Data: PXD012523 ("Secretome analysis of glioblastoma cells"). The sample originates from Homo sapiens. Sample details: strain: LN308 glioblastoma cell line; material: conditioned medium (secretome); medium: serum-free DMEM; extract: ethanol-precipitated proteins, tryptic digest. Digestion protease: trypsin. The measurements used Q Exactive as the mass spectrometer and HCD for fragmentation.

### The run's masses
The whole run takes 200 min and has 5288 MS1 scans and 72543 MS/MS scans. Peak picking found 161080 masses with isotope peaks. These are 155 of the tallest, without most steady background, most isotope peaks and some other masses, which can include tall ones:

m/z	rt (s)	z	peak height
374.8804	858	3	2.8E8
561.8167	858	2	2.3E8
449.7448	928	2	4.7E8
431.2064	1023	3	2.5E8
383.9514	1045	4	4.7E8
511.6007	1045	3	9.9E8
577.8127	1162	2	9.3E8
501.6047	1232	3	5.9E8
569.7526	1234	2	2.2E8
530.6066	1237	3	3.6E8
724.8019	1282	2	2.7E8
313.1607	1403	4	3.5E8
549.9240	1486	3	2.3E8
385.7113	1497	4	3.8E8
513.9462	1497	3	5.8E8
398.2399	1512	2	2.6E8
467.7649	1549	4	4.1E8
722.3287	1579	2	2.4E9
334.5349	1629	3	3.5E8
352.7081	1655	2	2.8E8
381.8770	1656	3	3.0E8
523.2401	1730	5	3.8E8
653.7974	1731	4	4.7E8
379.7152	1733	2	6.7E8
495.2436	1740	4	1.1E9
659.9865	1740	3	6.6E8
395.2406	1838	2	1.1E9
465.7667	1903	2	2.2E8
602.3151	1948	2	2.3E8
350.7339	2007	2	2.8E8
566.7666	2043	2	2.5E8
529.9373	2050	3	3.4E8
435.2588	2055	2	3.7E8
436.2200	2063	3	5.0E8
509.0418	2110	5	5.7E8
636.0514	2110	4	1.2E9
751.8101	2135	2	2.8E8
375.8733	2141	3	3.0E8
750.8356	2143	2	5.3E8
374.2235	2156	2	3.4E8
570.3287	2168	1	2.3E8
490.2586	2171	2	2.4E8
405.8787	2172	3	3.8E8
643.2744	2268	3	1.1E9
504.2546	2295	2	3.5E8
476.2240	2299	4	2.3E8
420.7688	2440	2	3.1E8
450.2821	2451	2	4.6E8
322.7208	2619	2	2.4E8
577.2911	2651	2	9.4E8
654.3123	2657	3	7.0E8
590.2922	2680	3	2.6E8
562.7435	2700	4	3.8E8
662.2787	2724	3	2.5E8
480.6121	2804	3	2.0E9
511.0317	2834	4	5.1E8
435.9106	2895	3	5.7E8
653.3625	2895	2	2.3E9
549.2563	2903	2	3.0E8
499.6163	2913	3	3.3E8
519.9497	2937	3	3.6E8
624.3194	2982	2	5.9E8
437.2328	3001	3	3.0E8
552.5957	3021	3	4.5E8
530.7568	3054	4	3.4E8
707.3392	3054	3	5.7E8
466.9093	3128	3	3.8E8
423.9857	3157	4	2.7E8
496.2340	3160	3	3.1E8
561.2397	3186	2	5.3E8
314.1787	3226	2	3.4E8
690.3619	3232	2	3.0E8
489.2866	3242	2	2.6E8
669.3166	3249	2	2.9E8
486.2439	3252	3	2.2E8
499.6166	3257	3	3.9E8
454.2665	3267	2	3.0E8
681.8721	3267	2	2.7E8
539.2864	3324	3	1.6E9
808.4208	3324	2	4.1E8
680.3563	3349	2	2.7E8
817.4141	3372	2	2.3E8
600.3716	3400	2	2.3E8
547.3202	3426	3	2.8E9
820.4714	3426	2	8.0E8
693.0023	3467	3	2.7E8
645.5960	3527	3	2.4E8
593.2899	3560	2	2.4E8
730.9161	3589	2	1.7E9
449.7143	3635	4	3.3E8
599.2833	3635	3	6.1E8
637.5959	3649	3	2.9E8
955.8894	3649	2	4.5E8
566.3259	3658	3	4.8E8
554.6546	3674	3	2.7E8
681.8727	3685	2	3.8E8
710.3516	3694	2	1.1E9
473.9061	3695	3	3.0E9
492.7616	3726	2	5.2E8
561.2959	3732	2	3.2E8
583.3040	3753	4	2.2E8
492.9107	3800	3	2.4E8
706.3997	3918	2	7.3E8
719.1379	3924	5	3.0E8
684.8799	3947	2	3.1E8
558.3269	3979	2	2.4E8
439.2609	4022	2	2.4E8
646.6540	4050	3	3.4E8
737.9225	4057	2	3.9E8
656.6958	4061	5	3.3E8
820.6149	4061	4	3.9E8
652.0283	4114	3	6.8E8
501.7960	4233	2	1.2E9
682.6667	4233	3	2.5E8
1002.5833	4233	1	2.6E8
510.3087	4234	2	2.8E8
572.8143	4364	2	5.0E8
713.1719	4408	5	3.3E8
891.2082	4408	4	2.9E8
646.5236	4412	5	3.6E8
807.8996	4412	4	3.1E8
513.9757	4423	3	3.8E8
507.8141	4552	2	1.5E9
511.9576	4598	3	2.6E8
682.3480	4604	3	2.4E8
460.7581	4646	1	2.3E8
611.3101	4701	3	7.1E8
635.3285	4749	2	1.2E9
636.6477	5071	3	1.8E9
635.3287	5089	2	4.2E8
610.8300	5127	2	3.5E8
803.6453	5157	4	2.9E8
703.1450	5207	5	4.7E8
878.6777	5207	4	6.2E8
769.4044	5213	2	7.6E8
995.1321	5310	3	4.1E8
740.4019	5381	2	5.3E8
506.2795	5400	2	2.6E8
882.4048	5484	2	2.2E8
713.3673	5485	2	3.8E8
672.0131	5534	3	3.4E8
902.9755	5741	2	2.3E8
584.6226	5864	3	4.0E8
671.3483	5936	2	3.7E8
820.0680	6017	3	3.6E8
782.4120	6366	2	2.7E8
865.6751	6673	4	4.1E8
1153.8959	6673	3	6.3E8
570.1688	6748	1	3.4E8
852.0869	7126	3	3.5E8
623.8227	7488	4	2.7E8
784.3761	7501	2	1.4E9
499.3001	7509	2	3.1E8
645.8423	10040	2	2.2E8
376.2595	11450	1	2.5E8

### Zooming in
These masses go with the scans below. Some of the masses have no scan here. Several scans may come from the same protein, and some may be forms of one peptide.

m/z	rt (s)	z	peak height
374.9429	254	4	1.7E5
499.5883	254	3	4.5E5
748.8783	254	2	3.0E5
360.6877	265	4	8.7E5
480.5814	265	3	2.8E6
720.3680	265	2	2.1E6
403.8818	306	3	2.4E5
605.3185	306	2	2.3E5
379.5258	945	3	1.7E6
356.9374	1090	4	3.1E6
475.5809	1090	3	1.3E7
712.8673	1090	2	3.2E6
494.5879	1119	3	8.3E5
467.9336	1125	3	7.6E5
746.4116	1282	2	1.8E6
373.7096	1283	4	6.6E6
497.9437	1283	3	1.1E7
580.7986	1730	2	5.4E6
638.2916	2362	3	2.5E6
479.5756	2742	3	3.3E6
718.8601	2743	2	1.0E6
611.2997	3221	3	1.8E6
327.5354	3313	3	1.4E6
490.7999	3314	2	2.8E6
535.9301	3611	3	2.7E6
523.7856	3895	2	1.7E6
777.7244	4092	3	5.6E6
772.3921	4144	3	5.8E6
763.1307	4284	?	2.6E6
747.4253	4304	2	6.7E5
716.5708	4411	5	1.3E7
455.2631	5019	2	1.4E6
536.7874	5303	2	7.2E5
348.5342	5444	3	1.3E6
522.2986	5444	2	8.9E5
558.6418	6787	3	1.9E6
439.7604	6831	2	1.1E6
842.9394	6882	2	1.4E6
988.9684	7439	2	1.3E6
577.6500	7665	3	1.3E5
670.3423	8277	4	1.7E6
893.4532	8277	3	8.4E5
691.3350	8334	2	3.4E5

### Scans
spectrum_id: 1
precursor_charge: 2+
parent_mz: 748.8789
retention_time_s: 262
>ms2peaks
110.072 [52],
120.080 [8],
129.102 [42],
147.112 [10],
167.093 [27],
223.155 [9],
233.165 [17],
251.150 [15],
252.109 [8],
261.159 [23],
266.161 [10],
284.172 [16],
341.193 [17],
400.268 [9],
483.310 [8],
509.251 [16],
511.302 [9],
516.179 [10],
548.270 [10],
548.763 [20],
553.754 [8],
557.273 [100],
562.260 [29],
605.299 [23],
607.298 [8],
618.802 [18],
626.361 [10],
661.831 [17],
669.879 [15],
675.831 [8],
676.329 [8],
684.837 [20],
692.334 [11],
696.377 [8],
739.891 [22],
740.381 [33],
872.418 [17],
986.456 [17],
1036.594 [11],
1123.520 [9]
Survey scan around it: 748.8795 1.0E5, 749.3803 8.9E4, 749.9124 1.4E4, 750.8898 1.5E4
Peptide candidates: {"LFIHNHEQH[Carbamidomethyl]HK": "very low", "LFIHNH[Carbamidomethyl]EQHHK": "very low"}
The doubt is over which residue is modified.
Interpreted peaks (best match):
147.112	y1
284.172	y2
872.418	y6
986.456	y7
1123.520	y8
562.260	y8^2+
618.802	y9^2+
692.334	y10^2+
261.159	b2
511.302	b4
607.298	b9^2+
675.831	b10^2+
129.102	y1-H2O
266.161	y2-H2O
553.754	y8-NH3^2+
233.165	a2
483.310	a4
110.072	imm(H)
120.080	imm(F)
676.329	b10^2+ 13C

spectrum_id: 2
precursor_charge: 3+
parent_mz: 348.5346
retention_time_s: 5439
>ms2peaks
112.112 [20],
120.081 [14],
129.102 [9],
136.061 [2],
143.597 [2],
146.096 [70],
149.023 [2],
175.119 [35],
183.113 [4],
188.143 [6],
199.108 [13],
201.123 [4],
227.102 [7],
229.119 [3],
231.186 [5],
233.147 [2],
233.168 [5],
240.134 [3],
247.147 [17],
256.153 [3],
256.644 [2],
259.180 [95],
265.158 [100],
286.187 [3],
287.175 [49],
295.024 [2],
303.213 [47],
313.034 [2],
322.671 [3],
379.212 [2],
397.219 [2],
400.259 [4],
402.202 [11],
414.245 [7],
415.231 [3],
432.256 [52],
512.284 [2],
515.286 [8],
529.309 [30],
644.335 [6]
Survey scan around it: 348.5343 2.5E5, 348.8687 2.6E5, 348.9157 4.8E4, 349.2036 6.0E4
Peptide candidates: {"[Delta:H(2)C(2)]-IFLDPEKR": "high"}
Interpreted peaks:
175.119	y1
303.213	y2
432.256	y3
529.309	y4
265.158	y4^2+
644.335	y5
322.671	y5^2+
379.212	y6^2+
287.175	b2
400.259	b3
515.286	b4
286.187	y2-NH3
143.597	y2-NH3^2+
414.245	y3-H2O
415.231	y3-NH3
512.284	y4-NH3
256.153	y4-H2O^2+
256.644	y4-NH3^2+
112.112	a1
259.180	a2
199.108	int PE-CO
201.123	int LD-CO
227.102	int PE
229.119	int LD
120.081	imm(F)

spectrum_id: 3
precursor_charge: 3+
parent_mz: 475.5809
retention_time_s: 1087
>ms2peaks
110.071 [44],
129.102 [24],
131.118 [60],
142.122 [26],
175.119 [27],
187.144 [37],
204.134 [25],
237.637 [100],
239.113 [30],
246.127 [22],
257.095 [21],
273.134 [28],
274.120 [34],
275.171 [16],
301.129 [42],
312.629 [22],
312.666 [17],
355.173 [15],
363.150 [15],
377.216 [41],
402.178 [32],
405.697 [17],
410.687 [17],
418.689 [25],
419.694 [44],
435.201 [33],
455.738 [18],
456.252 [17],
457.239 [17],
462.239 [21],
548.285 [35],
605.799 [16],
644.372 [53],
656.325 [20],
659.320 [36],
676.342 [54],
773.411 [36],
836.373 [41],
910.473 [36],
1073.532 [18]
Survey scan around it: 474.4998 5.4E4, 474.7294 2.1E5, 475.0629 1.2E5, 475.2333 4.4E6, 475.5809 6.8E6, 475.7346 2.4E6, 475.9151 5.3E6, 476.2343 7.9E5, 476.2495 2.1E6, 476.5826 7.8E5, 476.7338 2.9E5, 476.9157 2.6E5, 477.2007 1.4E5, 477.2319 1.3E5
Peptide candidates: {"LTHYHEGLPTTR": "very high"}
Interpreted peaks:
175.119	y1
377.216	y3
237.637	y4^2+
644.372	y6
773.411	y7
910.473	y8
455.738	y8^2+
1073.532	y9
605.799	y10^2+
656.325	y11^2+
419.694	b7^2+
456.252	y4-H2O
457.239	y4-NH3
410.687	b7-H2O^2+
187.144	a2
239.113	int TH
273.134	int HY-CO
301.129	int HY
110.071	imm(H)
Likely also present: LC[Carbamidomethyl]QLC[Carbamidomethyl]AGK (2+), giving y2 204.134, b2 274.120, y3 275.171, b3 402.178, y4 435.201, y5 548.285, y6 676.342, y7 836.373

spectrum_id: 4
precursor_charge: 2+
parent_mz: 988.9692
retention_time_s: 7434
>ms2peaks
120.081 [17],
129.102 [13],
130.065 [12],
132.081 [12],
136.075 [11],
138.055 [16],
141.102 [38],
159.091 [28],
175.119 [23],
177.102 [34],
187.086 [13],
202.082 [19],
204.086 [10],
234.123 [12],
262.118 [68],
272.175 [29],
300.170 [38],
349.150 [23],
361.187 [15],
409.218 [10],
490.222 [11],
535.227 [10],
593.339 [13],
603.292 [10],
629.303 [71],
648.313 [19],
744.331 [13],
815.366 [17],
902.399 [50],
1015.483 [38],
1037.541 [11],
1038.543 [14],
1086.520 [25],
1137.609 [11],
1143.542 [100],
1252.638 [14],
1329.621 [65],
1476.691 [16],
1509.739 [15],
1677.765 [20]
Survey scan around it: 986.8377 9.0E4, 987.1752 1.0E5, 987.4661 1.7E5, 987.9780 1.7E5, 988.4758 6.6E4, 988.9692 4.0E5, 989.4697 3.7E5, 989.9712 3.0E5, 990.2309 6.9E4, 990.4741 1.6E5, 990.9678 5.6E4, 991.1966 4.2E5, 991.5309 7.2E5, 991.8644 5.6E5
Peptide candidates: {"LWSNFWGALSADGYYAR": "very high"}
Interpreted peaks:
175.119	y1
409.218	y3
629.303	y5
744.331	y6
815.366	y7
902.399	y8
1015.483	y9
1086.520	y10
1143.542	y11
1329.621	y12
1476.691	y13
1677.765	y15
300.170	b2
648.313	b5
272.175	a2
202.082	int SN
234.123	int NF-CO
262.118	int NF
349.150	int SNF
535.227	int WSNF
120.081	imm(F)
136.075	imm(Y)
159.091	imm(W)

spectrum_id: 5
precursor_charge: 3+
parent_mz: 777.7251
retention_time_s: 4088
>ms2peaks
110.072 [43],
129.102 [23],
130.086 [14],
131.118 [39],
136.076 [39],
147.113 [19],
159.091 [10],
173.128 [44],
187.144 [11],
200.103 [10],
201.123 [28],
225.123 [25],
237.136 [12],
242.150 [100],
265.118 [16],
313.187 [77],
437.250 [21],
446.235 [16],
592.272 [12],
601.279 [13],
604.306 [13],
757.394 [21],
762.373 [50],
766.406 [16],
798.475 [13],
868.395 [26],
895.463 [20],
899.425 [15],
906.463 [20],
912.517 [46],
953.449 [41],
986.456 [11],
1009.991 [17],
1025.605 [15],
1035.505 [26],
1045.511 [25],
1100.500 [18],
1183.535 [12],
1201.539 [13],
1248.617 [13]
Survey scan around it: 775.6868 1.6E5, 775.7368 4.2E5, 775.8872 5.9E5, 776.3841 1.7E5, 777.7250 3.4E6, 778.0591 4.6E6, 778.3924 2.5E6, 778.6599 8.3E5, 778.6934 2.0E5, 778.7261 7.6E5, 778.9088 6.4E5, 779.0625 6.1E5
Peptide candidates: none found

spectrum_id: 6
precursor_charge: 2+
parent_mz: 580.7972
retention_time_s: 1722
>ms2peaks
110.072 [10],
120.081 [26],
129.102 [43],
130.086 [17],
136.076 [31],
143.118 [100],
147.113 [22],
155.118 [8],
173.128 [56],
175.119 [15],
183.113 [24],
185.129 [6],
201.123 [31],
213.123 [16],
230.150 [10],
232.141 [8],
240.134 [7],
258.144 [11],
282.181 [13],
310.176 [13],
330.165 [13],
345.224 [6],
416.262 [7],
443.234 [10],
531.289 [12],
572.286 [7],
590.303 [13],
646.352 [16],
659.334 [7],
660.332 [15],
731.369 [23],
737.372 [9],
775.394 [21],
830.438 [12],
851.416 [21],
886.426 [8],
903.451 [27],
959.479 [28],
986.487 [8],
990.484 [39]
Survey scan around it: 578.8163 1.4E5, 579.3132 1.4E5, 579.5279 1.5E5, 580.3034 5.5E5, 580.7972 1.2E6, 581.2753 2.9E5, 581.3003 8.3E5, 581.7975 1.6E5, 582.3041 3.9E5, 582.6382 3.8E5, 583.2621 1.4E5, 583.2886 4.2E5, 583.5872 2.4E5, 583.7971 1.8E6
Peptide candidates: {"RSAQFFNYK": "very high"}
Interpreted peaks:
147.113	y1
310.176	y2
443.234	b4
590.303	b5
737.372	b6
851.416	b7
129.102	y1-H2O
130.086	y1-NH3
572.286	precursor-NH3^2+
120.081	imm(F)
136.076	imm(Y)

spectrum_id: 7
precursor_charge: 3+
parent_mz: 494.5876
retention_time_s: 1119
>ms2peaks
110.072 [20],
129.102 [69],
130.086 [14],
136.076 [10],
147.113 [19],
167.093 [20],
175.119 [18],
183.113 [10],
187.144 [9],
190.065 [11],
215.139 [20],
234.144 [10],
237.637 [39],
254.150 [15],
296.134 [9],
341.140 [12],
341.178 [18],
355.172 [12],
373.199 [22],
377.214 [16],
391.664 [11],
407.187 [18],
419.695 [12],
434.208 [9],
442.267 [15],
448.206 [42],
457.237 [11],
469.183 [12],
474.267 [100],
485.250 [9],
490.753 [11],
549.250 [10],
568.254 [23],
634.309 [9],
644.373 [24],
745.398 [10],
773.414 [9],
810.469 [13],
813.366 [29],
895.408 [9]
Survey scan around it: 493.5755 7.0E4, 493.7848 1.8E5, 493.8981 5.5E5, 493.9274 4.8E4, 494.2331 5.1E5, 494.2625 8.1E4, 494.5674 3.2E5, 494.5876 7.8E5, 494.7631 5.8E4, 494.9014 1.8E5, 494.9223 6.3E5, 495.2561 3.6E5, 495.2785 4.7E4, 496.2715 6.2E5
Peptide candidates: {"LTHYH[Carbamidomethyl]EGLPTTR": "very low", "LTH[Carbamidomethyl]YHEGLPTTR": "very low"}
The doubt is over which residue is modified.
Interpreted peaks (best match):
175.119	y1
377.214	y3
474.267	y4
237.637	y4^2+
644.373	y6
773.414	y7
634.309	y10^2+
215.139	b2
355.172	b5^2+
419.695	b6^2+
895.408	b7
448.206	b7^2+
457.237	y4-NH3
187.144	a2
110.072	imm(H)
136.076	imm(Y)

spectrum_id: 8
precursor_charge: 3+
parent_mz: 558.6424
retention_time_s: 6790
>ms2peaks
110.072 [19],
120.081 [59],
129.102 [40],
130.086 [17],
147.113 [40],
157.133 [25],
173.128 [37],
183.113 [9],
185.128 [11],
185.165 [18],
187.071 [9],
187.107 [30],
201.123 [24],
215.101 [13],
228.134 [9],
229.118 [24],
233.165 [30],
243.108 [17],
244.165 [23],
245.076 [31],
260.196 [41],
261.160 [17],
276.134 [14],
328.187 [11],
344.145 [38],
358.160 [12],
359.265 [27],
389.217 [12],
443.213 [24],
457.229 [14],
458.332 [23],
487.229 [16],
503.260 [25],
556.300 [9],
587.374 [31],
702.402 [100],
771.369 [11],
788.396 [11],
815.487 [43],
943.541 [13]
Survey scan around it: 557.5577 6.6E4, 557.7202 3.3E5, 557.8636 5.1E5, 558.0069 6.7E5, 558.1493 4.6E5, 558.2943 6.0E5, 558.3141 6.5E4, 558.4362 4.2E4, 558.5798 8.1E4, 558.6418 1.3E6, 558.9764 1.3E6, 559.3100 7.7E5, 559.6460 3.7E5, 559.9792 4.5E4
Peptide candidates: {"IFQNLDGALDEVVLK": "very high"}
Interpreted peaks:
147.113	y1
260.196	y2
359.265	y3
458.332	y4
587.374	y5
702.402	y6
815.487	y7
943.541	y9
261.160	b2
389.217	b3
503.260	b4
788.396	b7
129.102	y1-H2O
130.086	y1-NH3
771.369	b7-NH3
233.165	a2
157.133	int AL-CO
185.128	int AL
201.123	int LD-CO
228.134	int NL
229.118	int LD
243.108	int QN
245.076	int DE
276.134	int FQ
328.187	int EVV
344.145	int DEV
358.160	int LDE
443.213	int DEVV
457.229	int LDEV
120.081	imm(F)

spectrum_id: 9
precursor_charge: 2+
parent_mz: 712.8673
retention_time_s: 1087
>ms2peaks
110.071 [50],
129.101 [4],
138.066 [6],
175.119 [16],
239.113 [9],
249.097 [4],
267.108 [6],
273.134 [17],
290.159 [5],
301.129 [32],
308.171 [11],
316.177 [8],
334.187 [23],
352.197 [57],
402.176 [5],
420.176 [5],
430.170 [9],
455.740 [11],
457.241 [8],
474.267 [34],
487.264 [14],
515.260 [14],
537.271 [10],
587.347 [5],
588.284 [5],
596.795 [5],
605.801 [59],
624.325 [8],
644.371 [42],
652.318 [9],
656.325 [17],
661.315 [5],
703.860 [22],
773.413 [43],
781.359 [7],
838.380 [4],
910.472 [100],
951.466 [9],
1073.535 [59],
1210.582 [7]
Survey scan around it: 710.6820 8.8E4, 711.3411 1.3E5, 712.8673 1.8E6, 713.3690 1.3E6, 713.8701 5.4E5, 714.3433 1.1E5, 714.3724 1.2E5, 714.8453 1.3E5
Same neutral mass as scan 3, in a different charge state and at about the same time. Recurring here: that scan's y1, y6, y7, y8, y8^2+, y9, y10^2+ and y11^2+.
Peptide candidates: {"LTHYHEGLPTTR": "very high"}
Interpreted peaks:
175.119	y1
474.267	y4
587.347	y5
644.371	y6
773.413	y7
910.472	y8
455.740	y8^2+
1073.535	y9
537.271	y9^2+
605.801	y10^2+
656.325	y11^2+
352.197	b3
515.260	b4
652.318	b5
781.359	b6
838.380	b7
951.466	b8
457.241	y4-NH3
596.795	y10-H2O^2+
334.187	b3-H2O
487.264	a4
624.325	a5
703.860	precursor-H2O^2+
239.113	int TH
249.097	int HE-H2O
267.108	int HE
273.134	int HY-CO
301.129	int HY
402.176	int THY
430.170	int YHE
110.071	imm(H)

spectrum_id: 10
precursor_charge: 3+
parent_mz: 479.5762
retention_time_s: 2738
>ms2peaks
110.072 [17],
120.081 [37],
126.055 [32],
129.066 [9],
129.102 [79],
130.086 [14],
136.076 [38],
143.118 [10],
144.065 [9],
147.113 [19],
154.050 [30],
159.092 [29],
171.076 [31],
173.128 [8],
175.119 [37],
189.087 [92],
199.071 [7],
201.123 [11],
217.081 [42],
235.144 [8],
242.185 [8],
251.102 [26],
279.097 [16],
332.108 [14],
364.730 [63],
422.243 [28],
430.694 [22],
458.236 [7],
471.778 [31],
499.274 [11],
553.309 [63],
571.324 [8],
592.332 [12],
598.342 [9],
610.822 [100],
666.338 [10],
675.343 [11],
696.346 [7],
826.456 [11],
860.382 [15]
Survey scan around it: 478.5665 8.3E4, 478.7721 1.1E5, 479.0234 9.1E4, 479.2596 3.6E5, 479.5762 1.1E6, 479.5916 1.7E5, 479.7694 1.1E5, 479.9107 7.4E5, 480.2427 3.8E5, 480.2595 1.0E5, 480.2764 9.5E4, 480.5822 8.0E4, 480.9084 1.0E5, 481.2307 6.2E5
Peptide candidates: {"SEDYVDIVQGRR": "very high"}
Interpreted peaks:
175.119	y1
364.730	y6^2+
422.243	y7^2+
471.778	y8^2+
553.309	y9^2+
610.822	y10^2+
675.343	y11^2+
217.081	b2
332.108	b3
499.274	y4-NH3
598.342	y5-NH3
826.456	y7-NH3
666.338	y11-H2O^2+
199.071	b2-H2O
189.087	a2
251.102	int DY-CO
279.097	int DY
136.076	imm(Y)

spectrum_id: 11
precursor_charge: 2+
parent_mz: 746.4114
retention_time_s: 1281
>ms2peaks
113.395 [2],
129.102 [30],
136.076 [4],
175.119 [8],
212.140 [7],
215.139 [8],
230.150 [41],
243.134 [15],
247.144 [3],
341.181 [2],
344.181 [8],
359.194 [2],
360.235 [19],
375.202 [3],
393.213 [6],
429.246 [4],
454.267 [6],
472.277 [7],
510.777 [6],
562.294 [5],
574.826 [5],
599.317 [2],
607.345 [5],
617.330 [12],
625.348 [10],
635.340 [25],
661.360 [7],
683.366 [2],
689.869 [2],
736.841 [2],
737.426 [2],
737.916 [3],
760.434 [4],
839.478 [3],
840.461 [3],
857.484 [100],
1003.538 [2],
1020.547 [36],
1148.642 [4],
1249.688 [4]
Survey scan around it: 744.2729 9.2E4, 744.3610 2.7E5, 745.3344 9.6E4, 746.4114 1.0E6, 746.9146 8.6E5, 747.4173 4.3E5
Peptide candidates: {"LETKYPVVSDGKR": "very high"}
Interpreted peaks:
175.119	y1
360.235	y3
562.294	y5
661.360	y6
760.434	y7
857.484	y8
429.246	y8^2+
1020.547	y9
510.777	y9^2+
1148.642	y10
574.826	y10^2+
1249.688	y11
625.348	y11^2+
689.869	y12^2+
243.134	b2
344.181	b3
472.277	b4
635.340	b5
839.478	y8-H2O
840.461	y8-NH3
454.267	b4-H2O
617.330	b5-H2O
215.139	a2
607.345	a5
212.140	int TK-H2O
230.150	int TK
341.181	int ETK-H2O
359.194	int ETK
375.202	int TKY-H2O
393.213	int TKY
136.076	imm(Y)

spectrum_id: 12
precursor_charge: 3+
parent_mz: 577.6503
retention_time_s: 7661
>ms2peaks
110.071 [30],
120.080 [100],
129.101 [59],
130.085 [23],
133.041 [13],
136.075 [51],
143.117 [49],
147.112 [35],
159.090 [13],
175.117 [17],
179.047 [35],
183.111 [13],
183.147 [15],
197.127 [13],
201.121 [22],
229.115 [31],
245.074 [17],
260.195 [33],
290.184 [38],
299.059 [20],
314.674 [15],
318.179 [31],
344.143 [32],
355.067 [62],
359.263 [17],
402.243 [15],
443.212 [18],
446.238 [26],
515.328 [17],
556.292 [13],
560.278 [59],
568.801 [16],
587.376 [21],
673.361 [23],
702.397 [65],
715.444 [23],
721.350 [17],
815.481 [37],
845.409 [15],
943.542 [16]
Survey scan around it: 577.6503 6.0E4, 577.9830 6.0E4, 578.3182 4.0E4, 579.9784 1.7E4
Against scan 8, the neutral mass is about 57.02 Da heavier. The peaks in common include scan 8's y1, y2, y3, y5, y6, y7 and y9. Shifted by that mass: that scan's b2 to 318.179, b3 to 446.238, b4 to 560.278, b7 to 845.409.
Peptide candidates: {"[Carbamidomethyl]-IFQNLDGALDEVVLK": "moderate"}
Interpreted peaks:
147.112	y1
260.195	y2
359.263	y3
587.376	y5
702.397	y6
815.481	y7
943.542	y9
318.179	b2
446.238	b3
560.278	b4
673.361	b5
845.409	b7
129.101	y1-H2O
130.085	y1-NH3
143.117	a1
290.184	a2
201.121	int LD-CO
229.115	int LD
245.074	int DE
344.143	int DEV
443.212	int DEVV
120.080	imm(F)

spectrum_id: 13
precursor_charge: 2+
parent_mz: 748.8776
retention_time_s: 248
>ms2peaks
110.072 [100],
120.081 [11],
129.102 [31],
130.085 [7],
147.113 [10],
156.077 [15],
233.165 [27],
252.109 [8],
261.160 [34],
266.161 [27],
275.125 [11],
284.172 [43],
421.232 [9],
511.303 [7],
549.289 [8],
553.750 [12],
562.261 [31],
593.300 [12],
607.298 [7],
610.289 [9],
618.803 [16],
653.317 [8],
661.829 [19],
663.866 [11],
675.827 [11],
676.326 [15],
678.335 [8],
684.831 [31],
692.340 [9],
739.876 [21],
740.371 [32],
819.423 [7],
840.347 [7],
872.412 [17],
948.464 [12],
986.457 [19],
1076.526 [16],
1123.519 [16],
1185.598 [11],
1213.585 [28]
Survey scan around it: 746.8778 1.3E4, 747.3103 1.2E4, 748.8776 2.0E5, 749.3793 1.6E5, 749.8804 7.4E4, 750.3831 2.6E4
Peptide candidates: {"LFIHNH[Carbamidomethyl]EQHHK": "high"}
Interpreted peaks:
147.113	y1
284.172	y2
421.232	y3
549.289	y4
678.335	y5
872.412	y6
986.457	y7
1123.519	y8
562.261	y8^2+
618.803	y9^2+
692.340	y10^2+
261.160	b2
511.303	b4
819.423	b6
948.464	b7
1076.526	b8
1213.585	b9
607.298	b9^2+
675.827	b10^2+
129.102	y1-H2O
130.085	y1-NH3
266.161	y2-H2O
553.750	y8-NH3^2+
610.289	y9-NH3^2+
233.165	a2
1185.598	a9
739.876	precursor-H2O^2+
740.371	precursor-NH3^2+
252.109	int HN
275.125	int HH
110.072	imm(H)
120.081	imm(F)
676.326	b10^2+ 13C

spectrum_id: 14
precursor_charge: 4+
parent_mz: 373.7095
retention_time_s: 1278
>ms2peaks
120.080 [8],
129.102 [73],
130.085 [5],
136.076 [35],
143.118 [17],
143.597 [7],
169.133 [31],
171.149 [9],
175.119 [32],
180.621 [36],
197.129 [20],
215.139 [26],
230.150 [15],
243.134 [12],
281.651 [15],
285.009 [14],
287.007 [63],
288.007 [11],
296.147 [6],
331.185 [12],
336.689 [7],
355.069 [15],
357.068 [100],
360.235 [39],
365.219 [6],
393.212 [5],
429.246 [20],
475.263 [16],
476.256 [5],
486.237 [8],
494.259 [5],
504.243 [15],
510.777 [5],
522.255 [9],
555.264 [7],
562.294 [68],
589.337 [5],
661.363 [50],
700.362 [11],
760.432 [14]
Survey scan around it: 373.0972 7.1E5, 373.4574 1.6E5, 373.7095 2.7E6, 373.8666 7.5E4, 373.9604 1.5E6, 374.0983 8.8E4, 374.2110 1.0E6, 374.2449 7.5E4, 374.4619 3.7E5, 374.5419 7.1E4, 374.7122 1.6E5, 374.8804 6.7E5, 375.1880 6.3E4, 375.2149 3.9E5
The same neutral mass as scan 11, at another charge and at about the same time. The peaks in common include scan 11's b2, y1, y3, y5, y6, y7, y8^2+ and y9^2+.
Peptide candidates: {"LETKYPVVSDGKR": "very high"}
Interpreted peaks:
175.119	y1
360.235	y3
180.621	y3^2+
475.263	y4
562.294	y5
281.651	y5^2+
661.363	y6
331.185	y6^2+
760.432	y7
429.246	y8^2+
510.777	y9^2+
243.134	b2
143.597	y2-NH3^2+
215.139	a2
169.133	int PV-CO
197.129	int PV
230.150	int TK
393.212	int TKY
522.255	int ETKY
136.076	imm(Y)

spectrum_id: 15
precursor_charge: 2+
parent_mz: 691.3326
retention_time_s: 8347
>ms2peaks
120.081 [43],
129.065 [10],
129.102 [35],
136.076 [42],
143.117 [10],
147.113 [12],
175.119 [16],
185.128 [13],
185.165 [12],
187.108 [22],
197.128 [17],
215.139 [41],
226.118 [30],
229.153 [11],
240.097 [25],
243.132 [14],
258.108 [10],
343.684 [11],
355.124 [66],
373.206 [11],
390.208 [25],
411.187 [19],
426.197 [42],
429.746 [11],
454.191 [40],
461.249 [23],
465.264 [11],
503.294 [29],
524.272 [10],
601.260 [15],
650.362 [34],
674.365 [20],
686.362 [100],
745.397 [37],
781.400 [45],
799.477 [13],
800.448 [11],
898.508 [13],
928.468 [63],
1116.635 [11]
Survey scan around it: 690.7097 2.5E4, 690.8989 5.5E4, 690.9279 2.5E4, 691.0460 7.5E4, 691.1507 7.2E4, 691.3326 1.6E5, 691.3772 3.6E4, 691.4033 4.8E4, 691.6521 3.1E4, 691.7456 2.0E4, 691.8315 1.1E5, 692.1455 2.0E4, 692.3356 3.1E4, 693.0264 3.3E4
Peptide candidates: {"[Gln->pyro-Glu]-QQDVFMFLTNR": "very high"}
Interpreted peaks:
175.119	y1
390.208	y3
503.294	y4
650.362	y5
781.400	y6
928.468	y7
240.097	b2
355.124	b3
454.191	b4
601.260	b5
426.197	a4
120.081	imm(F)

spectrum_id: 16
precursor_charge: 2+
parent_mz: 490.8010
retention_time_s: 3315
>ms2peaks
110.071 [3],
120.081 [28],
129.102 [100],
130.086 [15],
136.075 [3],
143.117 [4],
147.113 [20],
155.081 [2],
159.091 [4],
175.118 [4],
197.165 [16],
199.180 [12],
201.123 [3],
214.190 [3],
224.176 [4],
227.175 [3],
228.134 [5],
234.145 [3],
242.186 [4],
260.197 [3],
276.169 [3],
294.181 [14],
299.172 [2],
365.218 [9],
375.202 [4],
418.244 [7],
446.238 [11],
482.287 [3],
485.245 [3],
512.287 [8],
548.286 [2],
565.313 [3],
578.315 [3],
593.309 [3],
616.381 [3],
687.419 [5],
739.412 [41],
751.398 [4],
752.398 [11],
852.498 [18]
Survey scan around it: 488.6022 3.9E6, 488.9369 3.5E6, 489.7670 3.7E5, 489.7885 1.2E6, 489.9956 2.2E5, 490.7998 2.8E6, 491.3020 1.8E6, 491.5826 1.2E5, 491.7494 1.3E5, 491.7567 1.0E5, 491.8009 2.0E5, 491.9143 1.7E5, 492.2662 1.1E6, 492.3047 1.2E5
Peptide candidates: {"KIGGIFAFK": "very high"}
Interpreted peaks:
147.113	y1
294.181	y2
365.218	y3
512.287	y4
739.412	y7
852.498	y8
242.186	b2
616.381	b6
687.419	b7
129.102	y1-H2O
130.086	y1-NH3
276.169	y2-H2O
224.176	b2-H2O
214.190	a2
482.287	precursor-NH3^2+
228.134	int IGG
375.202	int GGIF
120.081	imm(F)

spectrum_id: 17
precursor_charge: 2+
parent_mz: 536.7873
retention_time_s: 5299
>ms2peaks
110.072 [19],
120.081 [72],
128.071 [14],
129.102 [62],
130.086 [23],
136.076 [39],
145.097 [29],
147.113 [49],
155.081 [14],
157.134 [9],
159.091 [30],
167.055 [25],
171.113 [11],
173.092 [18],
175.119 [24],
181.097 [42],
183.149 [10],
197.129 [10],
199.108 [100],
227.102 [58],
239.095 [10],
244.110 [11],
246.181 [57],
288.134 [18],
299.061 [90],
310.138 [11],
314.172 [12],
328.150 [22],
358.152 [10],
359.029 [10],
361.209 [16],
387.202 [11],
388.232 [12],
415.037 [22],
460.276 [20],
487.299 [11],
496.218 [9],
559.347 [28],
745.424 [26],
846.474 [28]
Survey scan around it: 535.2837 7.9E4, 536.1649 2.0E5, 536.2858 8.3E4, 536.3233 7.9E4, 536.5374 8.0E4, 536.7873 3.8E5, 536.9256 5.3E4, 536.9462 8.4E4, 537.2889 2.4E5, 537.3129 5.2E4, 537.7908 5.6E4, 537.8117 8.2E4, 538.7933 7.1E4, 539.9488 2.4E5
Peptide candidates: {"[Delta:H(2)C(2)]-EATWVVDVK": "high"}
Interpreted peaks:
147.113	y1
246.181	y2
361.209	y3
460.276	y4
559.347	y5
745.424	y6
846.474	y7
227.102	b2
328.150	b3
129.102	y1-H2O
130.086	y1-NH3
310.138	b3-H2O
496.218	b4-H2O
128.071	a1
199.108	a2
145.097	int AT-CO
155.081	int AT-H2O
173.092	int AT
288.134	int TW
314.172	int VVD
387.202	int TWV
159.091	imm(W)

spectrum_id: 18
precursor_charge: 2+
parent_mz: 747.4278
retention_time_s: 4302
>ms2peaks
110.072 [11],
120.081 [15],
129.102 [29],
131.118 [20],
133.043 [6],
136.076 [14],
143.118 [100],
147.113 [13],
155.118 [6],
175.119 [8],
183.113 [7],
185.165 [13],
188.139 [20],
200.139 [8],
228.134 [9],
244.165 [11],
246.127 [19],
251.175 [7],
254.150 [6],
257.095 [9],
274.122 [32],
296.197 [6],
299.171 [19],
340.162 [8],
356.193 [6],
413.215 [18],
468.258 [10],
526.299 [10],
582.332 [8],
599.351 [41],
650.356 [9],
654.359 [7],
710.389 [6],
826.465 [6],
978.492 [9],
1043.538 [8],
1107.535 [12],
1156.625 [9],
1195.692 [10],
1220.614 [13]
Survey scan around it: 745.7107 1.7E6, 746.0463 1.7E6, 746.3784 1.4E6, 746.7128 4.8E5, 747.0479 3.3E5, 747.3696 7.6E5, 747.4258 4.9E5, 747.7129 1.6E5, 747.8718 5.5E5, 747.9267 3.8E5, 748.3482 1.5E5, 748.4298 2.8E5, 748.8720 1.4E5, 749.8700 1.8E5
Peptide candidates: {"[Carbamidomethyl]-LQNLQLQPGNAKL": "low"}
Interpreted peaks:
599.351	y6
299.171	b2
413.215	b3
526.299	b4
654.359	b5
710.389	y7-NH3
143.118	a1
340.162	int PGNA
356.193	int QNL
468.258	int PGNAK

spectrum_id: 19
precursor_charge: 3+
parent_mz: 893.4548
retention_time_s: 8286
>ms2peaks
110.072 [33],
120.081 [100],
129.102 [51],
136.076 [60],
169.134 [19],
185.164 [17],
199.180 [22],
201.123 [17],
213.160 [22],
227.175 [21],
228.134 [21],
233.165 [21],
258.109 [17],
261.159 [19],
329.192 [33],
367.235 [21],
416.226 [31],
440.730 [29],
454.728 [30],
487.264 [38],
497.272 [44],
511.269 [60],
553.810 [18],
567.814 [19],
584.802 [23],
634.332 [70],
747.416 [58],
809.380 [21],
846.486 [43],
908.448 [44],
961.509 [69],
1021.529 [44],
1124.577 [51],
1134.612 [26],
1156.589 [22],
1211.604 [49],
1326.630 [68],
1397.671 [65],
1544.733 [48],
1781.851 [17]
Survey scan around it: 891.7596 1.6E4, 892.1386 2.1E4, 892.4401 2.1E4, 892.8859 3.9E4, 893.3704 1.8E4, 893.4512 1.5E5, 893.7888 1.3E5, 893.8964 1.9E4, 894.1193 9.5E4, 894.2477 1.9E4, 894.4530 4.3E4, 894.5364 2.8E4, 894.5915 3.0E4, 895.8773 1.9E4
Peptide candidates: {"HADKEDLVILFADSYDVLFASGPR": "very high"}
Interpreted peaks:
329.192	y3
416.226	y4
487.264	y5
634.332	y6
747.416	y7
846.486	y8
961.509	y9
1124.577	y10
1211.604	y11
1326.630	y12
1397.671	y13
1544.733	y14
809.380	b7
908.448	b8
454.728	b8^2+
1021.529	b9
511.269	b9^2+
1134.612	b10
567.814	b10^2+
185.164	int LV-CO
199.180	int IL-CO
213.160	int LV
227.175	int IL
233.165	int LF-CO
261.159	int LF
110.072	imm(H)
120.081	imm(F)
136.076	imm(Y)

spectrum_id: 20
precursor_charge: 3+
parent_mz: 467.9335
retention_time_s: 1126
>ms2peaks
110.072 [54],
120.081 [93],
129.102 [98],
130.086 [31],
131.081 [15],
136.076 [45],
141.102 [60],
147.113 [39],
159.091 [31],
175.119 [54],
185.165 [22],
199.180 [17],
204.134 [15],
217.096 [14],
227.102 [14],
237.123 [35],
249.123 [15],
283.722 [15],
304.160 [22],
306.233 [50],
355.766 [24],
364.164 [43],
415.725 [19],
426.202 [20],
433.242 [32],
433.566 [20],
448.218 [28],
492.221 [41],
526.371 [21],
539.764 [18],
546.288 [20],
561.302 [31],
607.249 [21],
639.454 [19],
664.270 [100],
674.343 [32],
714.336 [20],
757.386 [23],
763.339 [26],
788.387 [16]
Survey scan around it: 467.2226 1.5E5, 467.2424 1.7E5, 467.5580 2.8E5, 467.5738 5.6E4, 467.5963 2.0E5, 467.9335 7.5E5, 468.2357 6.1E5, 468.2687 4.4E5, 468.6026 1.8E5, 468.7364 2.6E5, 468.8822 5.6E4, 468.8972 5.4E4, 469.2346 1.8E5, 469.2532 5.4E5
Peptide candidates: {"[Carbamidomethyl]-KKLVIVGDGAC[Carbamidomethyl]GK": "very low", "KK[Carbamidomethyl]LVIVGDGAC[Carbamidomethyl]GK": "very low", "K[Carbamidomethyl]KLVIVGDGAC[Carbamidomethyl]GK": "very low"}
The doubt is over which residue is modified.
Interpreted peaks (best match):
147.113	y1
204.134	y2
364.164	y3
492.221	y5
607.249	y6
664.270	y7
763.339	y8
526.371	b4
639.454	b5
129.102	y1-H2O
130.086	y1-NH3

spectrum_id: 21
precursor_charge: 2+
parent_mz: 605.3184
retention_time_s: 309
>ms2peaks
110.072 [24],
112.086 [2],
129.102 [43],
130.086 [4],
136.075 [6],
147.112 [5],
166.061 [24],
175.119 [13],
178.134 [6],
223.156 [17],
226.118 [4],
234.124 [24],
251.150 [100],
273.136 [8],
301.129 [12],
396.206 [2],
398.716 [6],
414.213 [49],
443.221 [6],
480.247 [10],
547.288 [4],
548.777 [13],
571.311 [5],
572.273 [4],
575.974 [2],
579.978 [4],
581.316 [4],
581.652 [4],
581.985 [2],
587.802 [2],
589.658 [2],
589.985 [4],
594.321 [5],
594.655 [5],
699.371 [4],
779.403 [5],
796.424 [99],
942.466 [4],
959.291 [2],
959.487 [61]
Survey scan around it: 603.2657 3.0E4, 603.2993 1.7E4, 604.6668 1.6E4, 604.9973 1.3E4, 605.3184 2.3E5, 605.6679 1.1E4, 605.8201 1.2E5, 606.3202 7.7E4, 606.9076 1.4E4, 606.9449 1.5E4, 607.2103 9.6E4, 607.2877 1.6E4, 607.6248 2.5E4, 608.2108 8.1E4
Peptide candidates: {"LHYPQKHMR": "very high"}
Interpreted peaks:
175.119	y1
443.221	y3
571.311	y4
699.371	y5
796.424	y6
398.716	y6^2+
959.487	y7
480.247	y7^2+
548.777	y8^2+
251.150	b2
414.213	b3
779.403	y6-NH3
942.466	y7-NH3
396.206	b3-H2O
223.156	a2
226.118	int PQ
273.136	int HY-CO
301.129	int HY
110.072	imm(H)
112.086	imm(R-NH3)
136.075	imm(Y)

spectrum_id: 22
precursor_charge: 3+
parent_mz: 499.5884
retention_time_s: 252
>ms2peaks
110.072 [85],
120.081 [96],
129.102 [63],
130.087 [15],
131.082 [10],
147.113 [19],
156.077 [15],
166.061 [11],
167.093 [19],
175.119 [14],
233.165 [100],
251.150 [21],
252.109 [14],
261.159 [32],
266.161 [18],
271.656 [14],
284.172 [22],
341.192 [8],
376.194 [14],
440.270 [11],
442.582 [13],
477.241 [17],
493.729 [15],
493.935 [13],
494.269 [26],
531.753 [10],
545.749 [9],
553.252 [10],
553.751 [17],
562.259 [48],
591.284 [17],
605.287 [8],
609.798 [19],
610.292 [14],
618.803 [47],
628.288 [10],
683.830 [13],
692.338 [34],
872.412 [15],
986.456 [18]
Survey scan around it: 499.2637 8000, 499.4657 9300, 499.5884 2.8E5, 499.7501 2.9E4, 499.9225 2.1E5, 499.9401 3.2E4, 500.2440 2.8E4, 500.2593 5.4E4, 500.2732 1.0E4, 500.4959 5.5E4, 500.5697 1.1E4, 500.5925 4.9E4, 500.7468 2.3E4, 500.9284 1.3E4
Peptide candidates: {"LFIHNHEQH[Carbamidomethyl]HK": "very low", "LFIHNH[Carbamidomethyl]EQHHK": "very low", "LFIHNHEQHH[Carbamidomethyl]K": "very low"}
The doubt is over which residue is modified.
Interpreted peaks (best match):
147.113	y1
284.172	y2
872.412	y6
986.456	y7
493.729	y7^2+
562.259	y8^2+
618.803	y9^2+
692.338	y10^2+
261.159	b2
129.102	y1-H2O
130.087	y1-NH3
266.161	y2-H2O
553.252	y8-H2O^2+
553.751	y8-NH3^2+
609.798	y9-H2O^2+
610.292	y9-NH3^2+
683.830	y10-NH3^2+
233.165	a2
251.150	int IH
252.109	int HN
110.072	imm(H)
120.081	imm(F)

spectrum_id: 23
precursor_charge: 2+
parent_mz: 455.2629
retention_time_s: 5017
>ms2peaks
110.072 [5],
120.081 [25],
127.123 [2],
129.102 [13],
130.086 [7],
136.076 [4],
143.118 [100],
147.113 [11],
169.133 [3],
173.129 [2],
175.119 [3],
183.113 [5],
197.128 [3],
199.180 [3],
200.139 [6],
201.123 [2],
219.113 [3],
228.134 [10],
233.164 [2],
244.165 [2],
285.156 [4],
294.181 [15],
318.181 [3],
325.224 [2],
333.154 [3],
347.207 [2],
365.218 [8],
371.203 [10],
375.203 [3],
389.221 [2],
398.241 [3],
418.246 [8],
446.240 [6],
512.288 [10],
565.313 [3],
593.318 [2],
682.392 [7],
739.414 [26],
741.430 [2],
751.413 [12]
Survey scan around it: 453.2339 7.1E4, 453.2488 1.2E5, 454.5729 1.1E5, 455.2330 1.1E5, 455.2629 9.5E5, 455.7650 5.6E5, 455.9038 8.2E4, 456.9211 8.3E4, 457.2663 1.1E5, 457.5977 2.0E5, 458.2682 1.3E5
Against scan 16, this peptide measures about 71.08 Da lighter. Shared peaks include scan 16's y1, y2, y3, y4 and y7.
Peptide candidates: {"[Carbamidomethyl]-IGGIFAFK": "high"}
Interpreted peaks:
147.113	y1
294.181	y2
365.218	y3
512.288	y4
682.392	y6
739.414	y7
228.134	b2
285.156	b3
398.241	b4
129.102	y1-H2O
130.086	y1-NH3
347.207	y3-H2O
143.118	a1
200.139	a2
219.113	int FA
318.181	int GIF
375.203	int GGIF
389.221	int GIFA
120.081	imm(F)

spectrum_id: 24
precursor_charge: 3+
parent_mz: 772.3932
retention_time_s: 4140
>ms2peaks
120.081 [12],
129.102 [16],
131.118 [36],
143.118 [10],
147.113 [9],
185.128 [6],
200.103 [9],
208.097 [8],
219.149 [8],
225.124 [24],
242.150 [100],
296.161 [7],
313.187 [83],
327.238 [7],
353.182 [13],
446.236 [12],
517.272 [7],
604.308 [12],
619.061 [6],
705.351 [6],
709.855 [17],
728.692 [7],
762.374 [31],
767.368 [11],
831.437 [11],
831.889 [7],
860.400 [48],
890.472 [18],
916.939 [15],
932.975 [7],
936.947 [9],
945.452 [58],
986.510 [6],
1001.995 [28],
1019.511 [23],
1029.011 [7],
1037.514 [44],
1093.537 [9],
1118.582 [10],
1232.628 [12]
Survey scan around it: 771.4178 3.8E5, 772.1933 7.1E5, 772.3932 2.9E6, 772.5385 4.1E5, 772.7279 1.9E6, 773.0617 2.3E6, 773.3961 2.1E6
Peptide candidates: {"IQALGLGEDWNVEKGTSAGGGQK": "very high"}
Interpreted peaks:
147.113	y1
446.236	y5
517.272	y6
604.308	y7
705.351	y8
353.182	y8^2+
762.374	y9
890.472	y10
1019.511	y11
1118.582	y12
1232.628	y13
709.855	y14^2+
767.368	y15^2+
831.889	y16^2+
860.400	y17^2+
916.939	y18^2+
945.452	y19^2+
1001.995	y20^2+
1037.514	y21^2+
242.150	b2
313.187	b3
129.102	y1-H2O
936.947	y19-NH3^2+
225.124	b2-NH3
296.161	b3-NH3
185.128	int AL
200.103	int QA

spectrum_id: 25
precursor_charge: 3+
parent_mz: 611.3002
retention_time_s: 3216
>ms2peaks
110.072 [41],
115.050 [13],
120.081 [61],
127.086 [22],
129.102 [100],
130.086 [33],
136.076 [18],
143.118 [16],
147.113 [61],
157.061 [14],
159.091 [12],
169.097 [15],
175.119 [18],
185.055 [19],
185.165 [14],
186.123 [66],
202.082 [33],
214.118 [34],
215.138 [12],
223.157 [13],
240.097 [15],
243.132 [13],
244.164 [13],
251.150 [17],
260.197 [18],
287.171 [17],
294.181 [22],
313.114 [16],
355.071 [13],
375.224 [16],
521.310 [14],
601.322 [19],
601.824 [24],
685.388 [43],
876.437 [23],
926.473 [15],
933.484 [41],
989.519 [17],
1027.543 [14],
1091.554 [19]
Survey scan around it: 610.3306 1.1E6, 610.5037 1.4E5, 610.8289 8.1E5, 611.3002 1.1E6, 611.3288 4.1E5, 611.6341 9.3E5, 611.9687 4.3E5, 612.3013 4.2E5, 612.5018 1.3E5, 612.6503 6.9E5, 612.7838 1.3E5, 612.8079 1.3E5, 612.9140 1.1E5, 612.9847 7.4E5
Peptide candidates: not identified

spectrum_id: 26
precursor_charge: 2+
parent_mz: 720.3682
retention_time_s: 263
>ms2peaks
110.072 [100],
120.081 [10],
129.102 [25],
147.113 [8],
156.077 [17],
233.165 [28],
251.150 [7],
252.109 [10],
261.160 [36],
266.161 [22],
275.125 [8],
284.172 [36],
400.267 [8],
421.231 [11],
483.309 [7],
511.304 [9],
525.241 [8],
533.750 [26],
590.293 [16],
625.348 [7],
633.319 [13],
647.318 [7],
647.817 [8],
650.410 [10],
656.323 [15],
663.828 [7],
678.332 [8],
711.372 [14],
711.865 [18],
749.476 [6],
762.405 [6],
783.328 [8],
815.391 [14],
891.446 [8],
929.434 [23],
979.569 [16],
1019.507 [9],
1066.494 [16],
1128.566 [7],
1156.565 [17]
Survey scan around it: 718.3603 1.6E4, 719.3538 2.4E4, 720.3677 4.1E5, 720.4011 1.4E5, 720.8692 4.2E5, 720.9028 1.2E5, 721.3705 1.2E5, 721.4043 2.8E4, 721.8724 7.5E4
Against scan 13, the neutral mass is about 57.02 Da lighter. Shared peaks include that scan's b2, b4, y1, y2, y3 and y5. Moved by the same mass, divided by the ion's charge: that scan's b6 to 762.405, b7 to 891.446, b8 to 1019.507, b9 to 1156.565, b10^2+ to 647.318.
Peptide candidates: {"LFIHNHEQHHK": "very high"}
Interpreted peaks:
147.113	y1
284.172	y2
421.231	y3
678.332	y5
815.391	y6
929.434	y7
1066.494	y8
533.750	y8^2+
590.293	y9^2+
663.828	y10^2+
261.160	b2
511.304	b4
625.348	b5
762.405	b6
891.446	b7
1019.507	b8
1156.565	b9
647.318	b10^2+
129.102	y1-H2O
266.161	y2-H2O
525.241	y8-NH3^2+
233.165	a2
483.309	a4
1128.566	a9
251.150	int IH
252.109	int HN
275.125	int HH
110.072	imm(H)
120.081	imm(F)
647.817	b10^2+ 13C

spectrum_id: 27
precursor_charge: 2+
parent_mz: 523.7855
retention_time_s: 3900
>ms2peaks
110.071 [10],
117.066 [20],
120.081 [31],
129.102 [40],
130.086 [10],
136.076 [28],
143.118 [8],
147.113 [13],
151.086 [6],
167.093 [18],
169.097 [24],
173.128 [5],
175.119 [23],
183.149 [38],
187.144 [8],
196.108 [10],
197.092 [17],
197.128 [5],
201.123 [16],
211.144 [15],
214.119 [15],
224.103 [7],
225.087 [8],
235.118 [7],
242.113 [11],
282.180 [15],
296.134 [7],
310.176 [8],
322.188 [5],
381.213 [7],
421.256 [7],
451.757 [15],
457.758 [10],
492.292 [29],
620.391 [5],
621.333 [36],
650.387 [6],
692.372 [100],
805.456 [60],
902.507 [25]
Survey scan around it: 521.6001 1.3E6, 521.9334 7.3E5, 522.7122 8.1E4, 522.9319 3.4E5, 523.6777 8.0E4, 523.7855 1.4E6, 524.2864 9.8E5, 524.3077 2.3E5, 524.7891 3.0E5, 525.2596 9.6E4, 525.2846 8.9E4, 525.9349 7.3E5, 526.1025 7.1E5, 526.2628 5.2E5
Peptide candidates: {"[Carbamidomethyl]-SPIAEAVFR": "high"}
Interpreted peaks:
175.119	y1
322.188	y2
421.256	y3
492.292	y4
621.333	y5
692.372	y6
805.456	y7
902.507	y8
451.757	y8^2+
242.113	b2
224.103	b2-H2O
117.066	a1
214.119	a2
183.149	int PI-CO
211.144	int PI
282.180	int PIA
120.081	imm(F)

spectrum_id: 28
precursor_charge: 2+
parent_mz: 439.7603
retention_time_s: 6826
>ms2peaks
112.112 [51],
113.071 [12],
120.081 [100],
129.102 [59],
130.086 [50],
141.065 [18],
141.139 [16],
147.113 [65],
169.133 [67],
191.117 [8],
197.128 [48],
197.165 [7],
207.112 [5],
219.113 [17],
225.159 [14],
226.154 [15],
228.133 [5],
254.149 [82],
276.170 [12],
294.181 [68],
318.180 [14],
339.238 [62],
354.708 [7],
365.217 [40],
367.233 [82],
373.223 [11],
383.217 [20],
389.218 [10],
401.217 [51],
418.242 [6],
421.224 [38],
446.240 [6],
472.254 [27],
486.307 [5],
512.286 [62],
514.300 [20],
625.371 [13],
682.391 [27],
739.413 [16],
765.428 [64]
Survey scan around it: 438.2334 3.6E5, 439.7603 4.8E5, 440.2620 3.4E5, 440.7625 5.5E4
Relative to scan 23, this peptide measures about 31.01 Da lighter. Shared peaks include scan 23's y1, y2, y3, y4, y6 and y7. Shifted by that mass: that scan's b2 to 197.128, b3 to 254.149, b4 to 367.233.
Peptide candidates: {"[Delta:H(2)C(2)]-IGGIFAFK": "high"}
Interpreted peaks:
147.113	y1
294.181	y2
365.217	y3
512.286	y4
625.371	y5
682.391	y6
739.413	y7
197.128	b2
254.149	b3
367.233	b4
514.300	b5
129.102	y1-H2O
130.086	y1-NH3
276.170	y2-H2O
112.112	a1
169.133	a2
226.154	a3
339.238	a4
486.307	a5
191.117	int FA-CO
219.113	int FA
228.133	int GGI
318.180	int GIF
389.218	int GIFA
120.081	imm(F)

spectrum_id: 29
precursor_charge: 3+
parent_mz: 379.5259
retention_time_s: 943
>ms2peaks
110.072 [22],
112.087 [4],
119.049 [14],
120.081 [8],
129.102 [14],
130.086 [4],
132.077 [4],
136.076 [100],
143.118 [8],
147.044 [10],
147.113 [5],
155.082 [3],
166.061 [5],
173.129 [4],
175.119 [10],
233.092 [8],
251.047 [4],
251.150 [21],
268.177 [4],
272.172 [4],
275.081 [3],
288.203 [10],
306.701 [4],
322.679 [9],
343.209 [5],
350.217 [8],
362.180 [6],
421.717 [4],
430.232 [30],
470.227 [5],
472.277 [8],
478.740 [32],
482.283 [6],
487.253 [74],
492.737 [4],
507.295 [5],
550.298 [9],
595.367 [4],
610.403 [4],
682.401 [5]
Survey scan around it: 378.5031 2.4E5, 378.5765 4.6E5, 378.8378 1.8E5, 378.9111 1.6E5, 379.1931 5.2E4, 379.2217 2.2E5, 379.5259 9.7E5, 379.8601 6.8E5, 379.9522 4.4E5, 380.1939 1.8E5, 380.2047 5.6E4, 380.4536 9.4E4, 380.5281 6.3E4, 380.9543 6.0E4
Peptide candidates: {"YNC[Carbamidomethyl]SIRAPR": "very high"}
Interpreted peaks:
175.119	y1
272.172	y2
343.209	y3
306.701	y5^2+
350.217	y6^2+
430.232	y7^2+
487.253	y8^2+
482.283	y4-NH3
595.367	y5-NH3
682.401	y6-NH3
421.717	y7-NH3^2+
478.740	y8-NH3^2+
275.081	int NC[Carbamidomethyl]
112.087	imm(R-NH3)
136.076	imm(Y)

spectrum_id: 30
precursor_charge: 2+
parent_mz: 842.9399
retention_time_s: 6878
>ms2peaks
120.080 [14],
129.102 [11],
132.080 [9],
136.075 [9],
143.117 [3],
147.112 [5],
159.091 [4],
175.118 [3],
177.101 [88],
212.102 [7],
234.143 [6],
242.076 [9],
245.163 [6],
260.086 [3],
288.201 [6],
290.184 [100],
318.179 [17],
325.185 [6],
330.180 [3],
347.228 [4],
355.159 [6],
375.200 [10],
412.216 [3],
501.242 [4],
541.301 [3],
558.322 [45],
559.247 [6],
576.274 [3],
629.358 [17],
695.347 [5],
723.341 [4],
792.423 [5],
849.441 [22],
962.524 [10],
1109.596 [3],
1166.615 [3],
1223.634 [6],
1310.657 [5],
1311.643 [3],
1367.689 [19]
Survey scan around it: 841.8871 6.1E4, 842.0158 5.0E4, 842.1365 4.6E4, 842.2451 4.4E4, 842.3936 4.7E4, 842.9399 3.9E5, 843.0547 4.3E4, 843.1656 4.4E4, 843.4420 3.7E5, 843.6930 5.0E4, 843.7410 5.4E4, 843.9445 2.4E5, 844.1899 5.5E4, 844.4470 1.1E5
Peptide candidates: {"[Carbamidomethyl]-FLGSGGFIGYAPNLSK": "moderate"}
Interpreted peaks:
147.112	y1
234.143	y2
347.228	y3
558.322	y5
629.358	y6
792.423	y7
849.441	y8
962.524	y9
1109.596	y10
1166.615	y11
1223.634	y12
1310.657	y13
1367.689	y14
318.179	b2
375.200	b3
576.274	b6
723.341	b7
129.102	y1-H2O
501.242	b5-H2O
177.101	a1
290.184	a2
695.347	a7
212.102	int PN
325.185	int PNL
412.216	int PNLS
120.080	imm(F)
136.075	imm(Y)

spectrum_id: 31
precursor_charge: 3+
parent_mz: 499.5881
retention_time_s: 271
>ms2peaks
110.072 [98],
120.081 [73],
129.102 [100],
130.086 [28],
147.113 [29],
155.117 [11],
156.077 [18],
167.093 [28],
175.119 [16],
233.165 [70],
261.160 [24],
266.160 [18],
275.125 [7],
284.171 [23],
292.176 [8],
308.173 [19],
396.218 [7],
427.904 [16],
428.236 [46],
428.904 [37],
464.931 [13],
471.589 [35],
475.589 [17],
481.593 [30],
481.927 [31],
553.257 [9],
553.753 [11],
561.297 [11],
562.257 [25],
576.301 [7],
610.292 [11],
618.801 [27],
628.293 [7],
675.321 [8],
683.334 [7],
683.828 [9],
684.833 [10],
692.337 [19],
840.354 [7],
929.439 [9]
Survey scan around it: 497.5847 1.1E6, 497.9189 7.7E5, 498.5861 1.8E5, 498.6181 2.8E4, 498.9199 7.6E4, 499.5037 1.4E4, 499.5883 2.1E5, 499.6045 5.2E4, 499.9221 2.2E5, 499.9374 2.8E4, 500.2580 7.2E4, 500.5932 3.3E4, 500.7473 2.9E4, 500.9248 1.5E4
The same neutral mass as scan 13, in a different charge state and at about the same time. A modification may sit on another residue here, which would move the fragments between the two sites. The peaks in common include scan 13's b2, y1, y2, y8^2+, y9^2+ and y10^2+.
Peptide candidates: {"LFIH[Carbamidomethyl]NHEQHHK": "moderate", "LFIHNHEQH[Carbamidomethyl]HK": "very low", "LFIHNH[Carbamidomethyl]EQHHK": "very low"}
The doubt is over which residue is modified.
Interpreted peaks (best match):
147.113	y1
284.171	y2
929.439	y7
562.257	y8^2+
618.801	y9^2+
692.337	y10^2+
261.160	b2
129.102	y1-H2O
130.086	y1-NH3
266.160	y2-H2O
553.257	y8-H2O^2+
553.753	y8-NH3^2+
610.292	y9-NH3^2+
683.334	y10-H2O^2+
683.828	y10-NH3^2+
233.165	a2
275.125	int HH
308.173	int IH[Carbamidomethyl]
110.072	imm(H)
120.081	imm(F)

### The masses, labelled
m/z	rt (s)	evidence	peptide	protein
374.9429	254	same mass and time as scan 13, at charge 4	LFIHNH[Carbamidomethyl]EQHHK	PLOD1
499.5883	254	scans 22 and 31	LFIH[Carbamidomethyl]NHEQHHK (site uncertain)	PLOD1
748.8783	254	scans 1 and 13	LFIHNH[Carbamidomethyl]EQHHK	PLOD1
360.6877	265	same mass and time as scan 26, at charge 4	LFIHNHEQHHK	PLOD1
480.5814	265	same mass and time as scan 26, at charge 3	LFIHNHEQHHK	PLOD1
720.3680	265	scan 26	LFIHNHEQHHK	PLOD1
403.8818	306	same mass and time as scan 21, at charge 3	LHYPQKHMR	PLOD1
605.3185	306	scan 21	LHYPQKHMR	PLOD1
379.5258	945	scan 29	YNC[Carbamidomethyl]SIRAPR	PLOD1
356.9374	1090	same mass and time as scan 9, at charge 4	LTHYHEGLPTTR	PLOD1
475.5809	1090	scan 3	LTHYHEGLPTTR	PLOD1
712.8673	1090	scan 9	LTHYHEGLPTTR	PLOD1
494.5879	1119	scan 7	LTHYH[Carbamidomethyl]EGLPTTR (only a guess)	PLOD1, if the peptide is right
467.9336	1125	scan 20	[Carbamidomethyl]-KKLVIVGDGAC[Carbamidomethyl]GK (only a guess)	RHOA (or a close relative), if the peptide is right
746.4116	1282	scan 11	LETKYPVVSDGKR	PLOD1
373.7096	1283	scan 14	LETKYPVVSDGKR	PLOD1
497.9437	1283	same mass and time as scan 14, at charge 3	LETKYPVVSDGKR	PLOD1
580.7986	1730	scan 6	RSAQFFNYK	PLOD1
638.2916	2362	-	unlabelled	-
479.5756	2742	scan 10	SEDYVDIVQGRR	PLOD1
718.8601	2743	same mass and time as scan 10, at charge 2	SEDYVDIVQGRR	PLOD1
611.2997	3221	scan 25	unlabelled	-
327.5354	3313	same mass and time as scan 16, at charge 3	KIGGIFAFK	SCP2
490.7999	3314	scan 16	KIGGIFAFK	SCP2
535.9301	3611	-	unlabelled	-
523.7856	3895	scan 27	[Carbamidomethyl]-SPIAEAVFR	ACP1
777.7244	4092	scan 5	unlabelled	-
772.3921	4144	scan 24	IQALGLGEDWNVEKGTSAGGGQK	PLOD1
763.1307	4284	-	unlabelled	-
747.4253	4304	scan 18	[Carbamidomethyl]-LQNLQLQPGNAKL (only a guess)	SCP2, if the peptide is right
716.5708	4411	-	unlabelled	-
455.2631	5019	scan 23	[Carbamidomethyl]-IGGIFAFK	SCP2
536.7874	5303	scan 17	[Delta:H(2)C(2)]-EATWVVDVK	SCP2
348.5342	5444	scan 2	[Delta:H(2)C(2)]-IFLDPEKR	PLOD1
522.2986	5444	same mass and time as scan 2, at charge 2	[Delta:H(2)C(2)]-IFLDPEKR	PLOD1
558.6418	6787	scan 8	IFQNLDGALDEVVLK	PLOD1
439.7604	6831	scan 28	[Delta:H(2)C(2)]-IGGIFAFK	SCP2
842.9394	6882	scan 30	[Carbamidomethyl]-FLGSGGFIGYAPNLSK (uncertain)	PLOD1, if the peptide is right
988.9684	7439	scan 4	LWSNFWGALSADGYYAR	PLOD1
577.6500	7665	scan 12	[Carbamidomethyl]-IFQNLDGALDEVVLK (uncertain)	PLOD1, if the peptide is right
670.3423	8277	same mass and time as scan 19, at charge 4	HADKEDLVILFADSYDVLFASGPR	PLOD1
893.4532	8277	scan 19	HADKEDLVILFADSYDVLFASGPR	PLOD1
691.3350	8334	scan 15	[Gln->pyro-Glu]-QQDVFMFLTNR	PLOD1

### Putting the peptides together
- Scans 2, 3, 4, 6, 8, 9, 10, 11, 13, 14, 15, 19, 21, 24, 26, 29 and 31: 13 peptides of Procollagen-lysine,2-oxoglutarate 5-dioxygenase 1 (PLOD1, Q02809). These scans cover residues 46-77, 88-111, 138-150, 186-193, 206-220, 311-330, 414-442, 489-499, 685-693 and 704-715 of its 727 residues. Scans 1, 7, 12, 22 and 30 may belong here too.
- Scans 16, 17, 23 and 28: 3 peptides of Sterol carrier protein 2 (SCP2, P22307). These scans cover residues 454-462 and 471-479 of its 547 residues. Scan 18 may belong here too.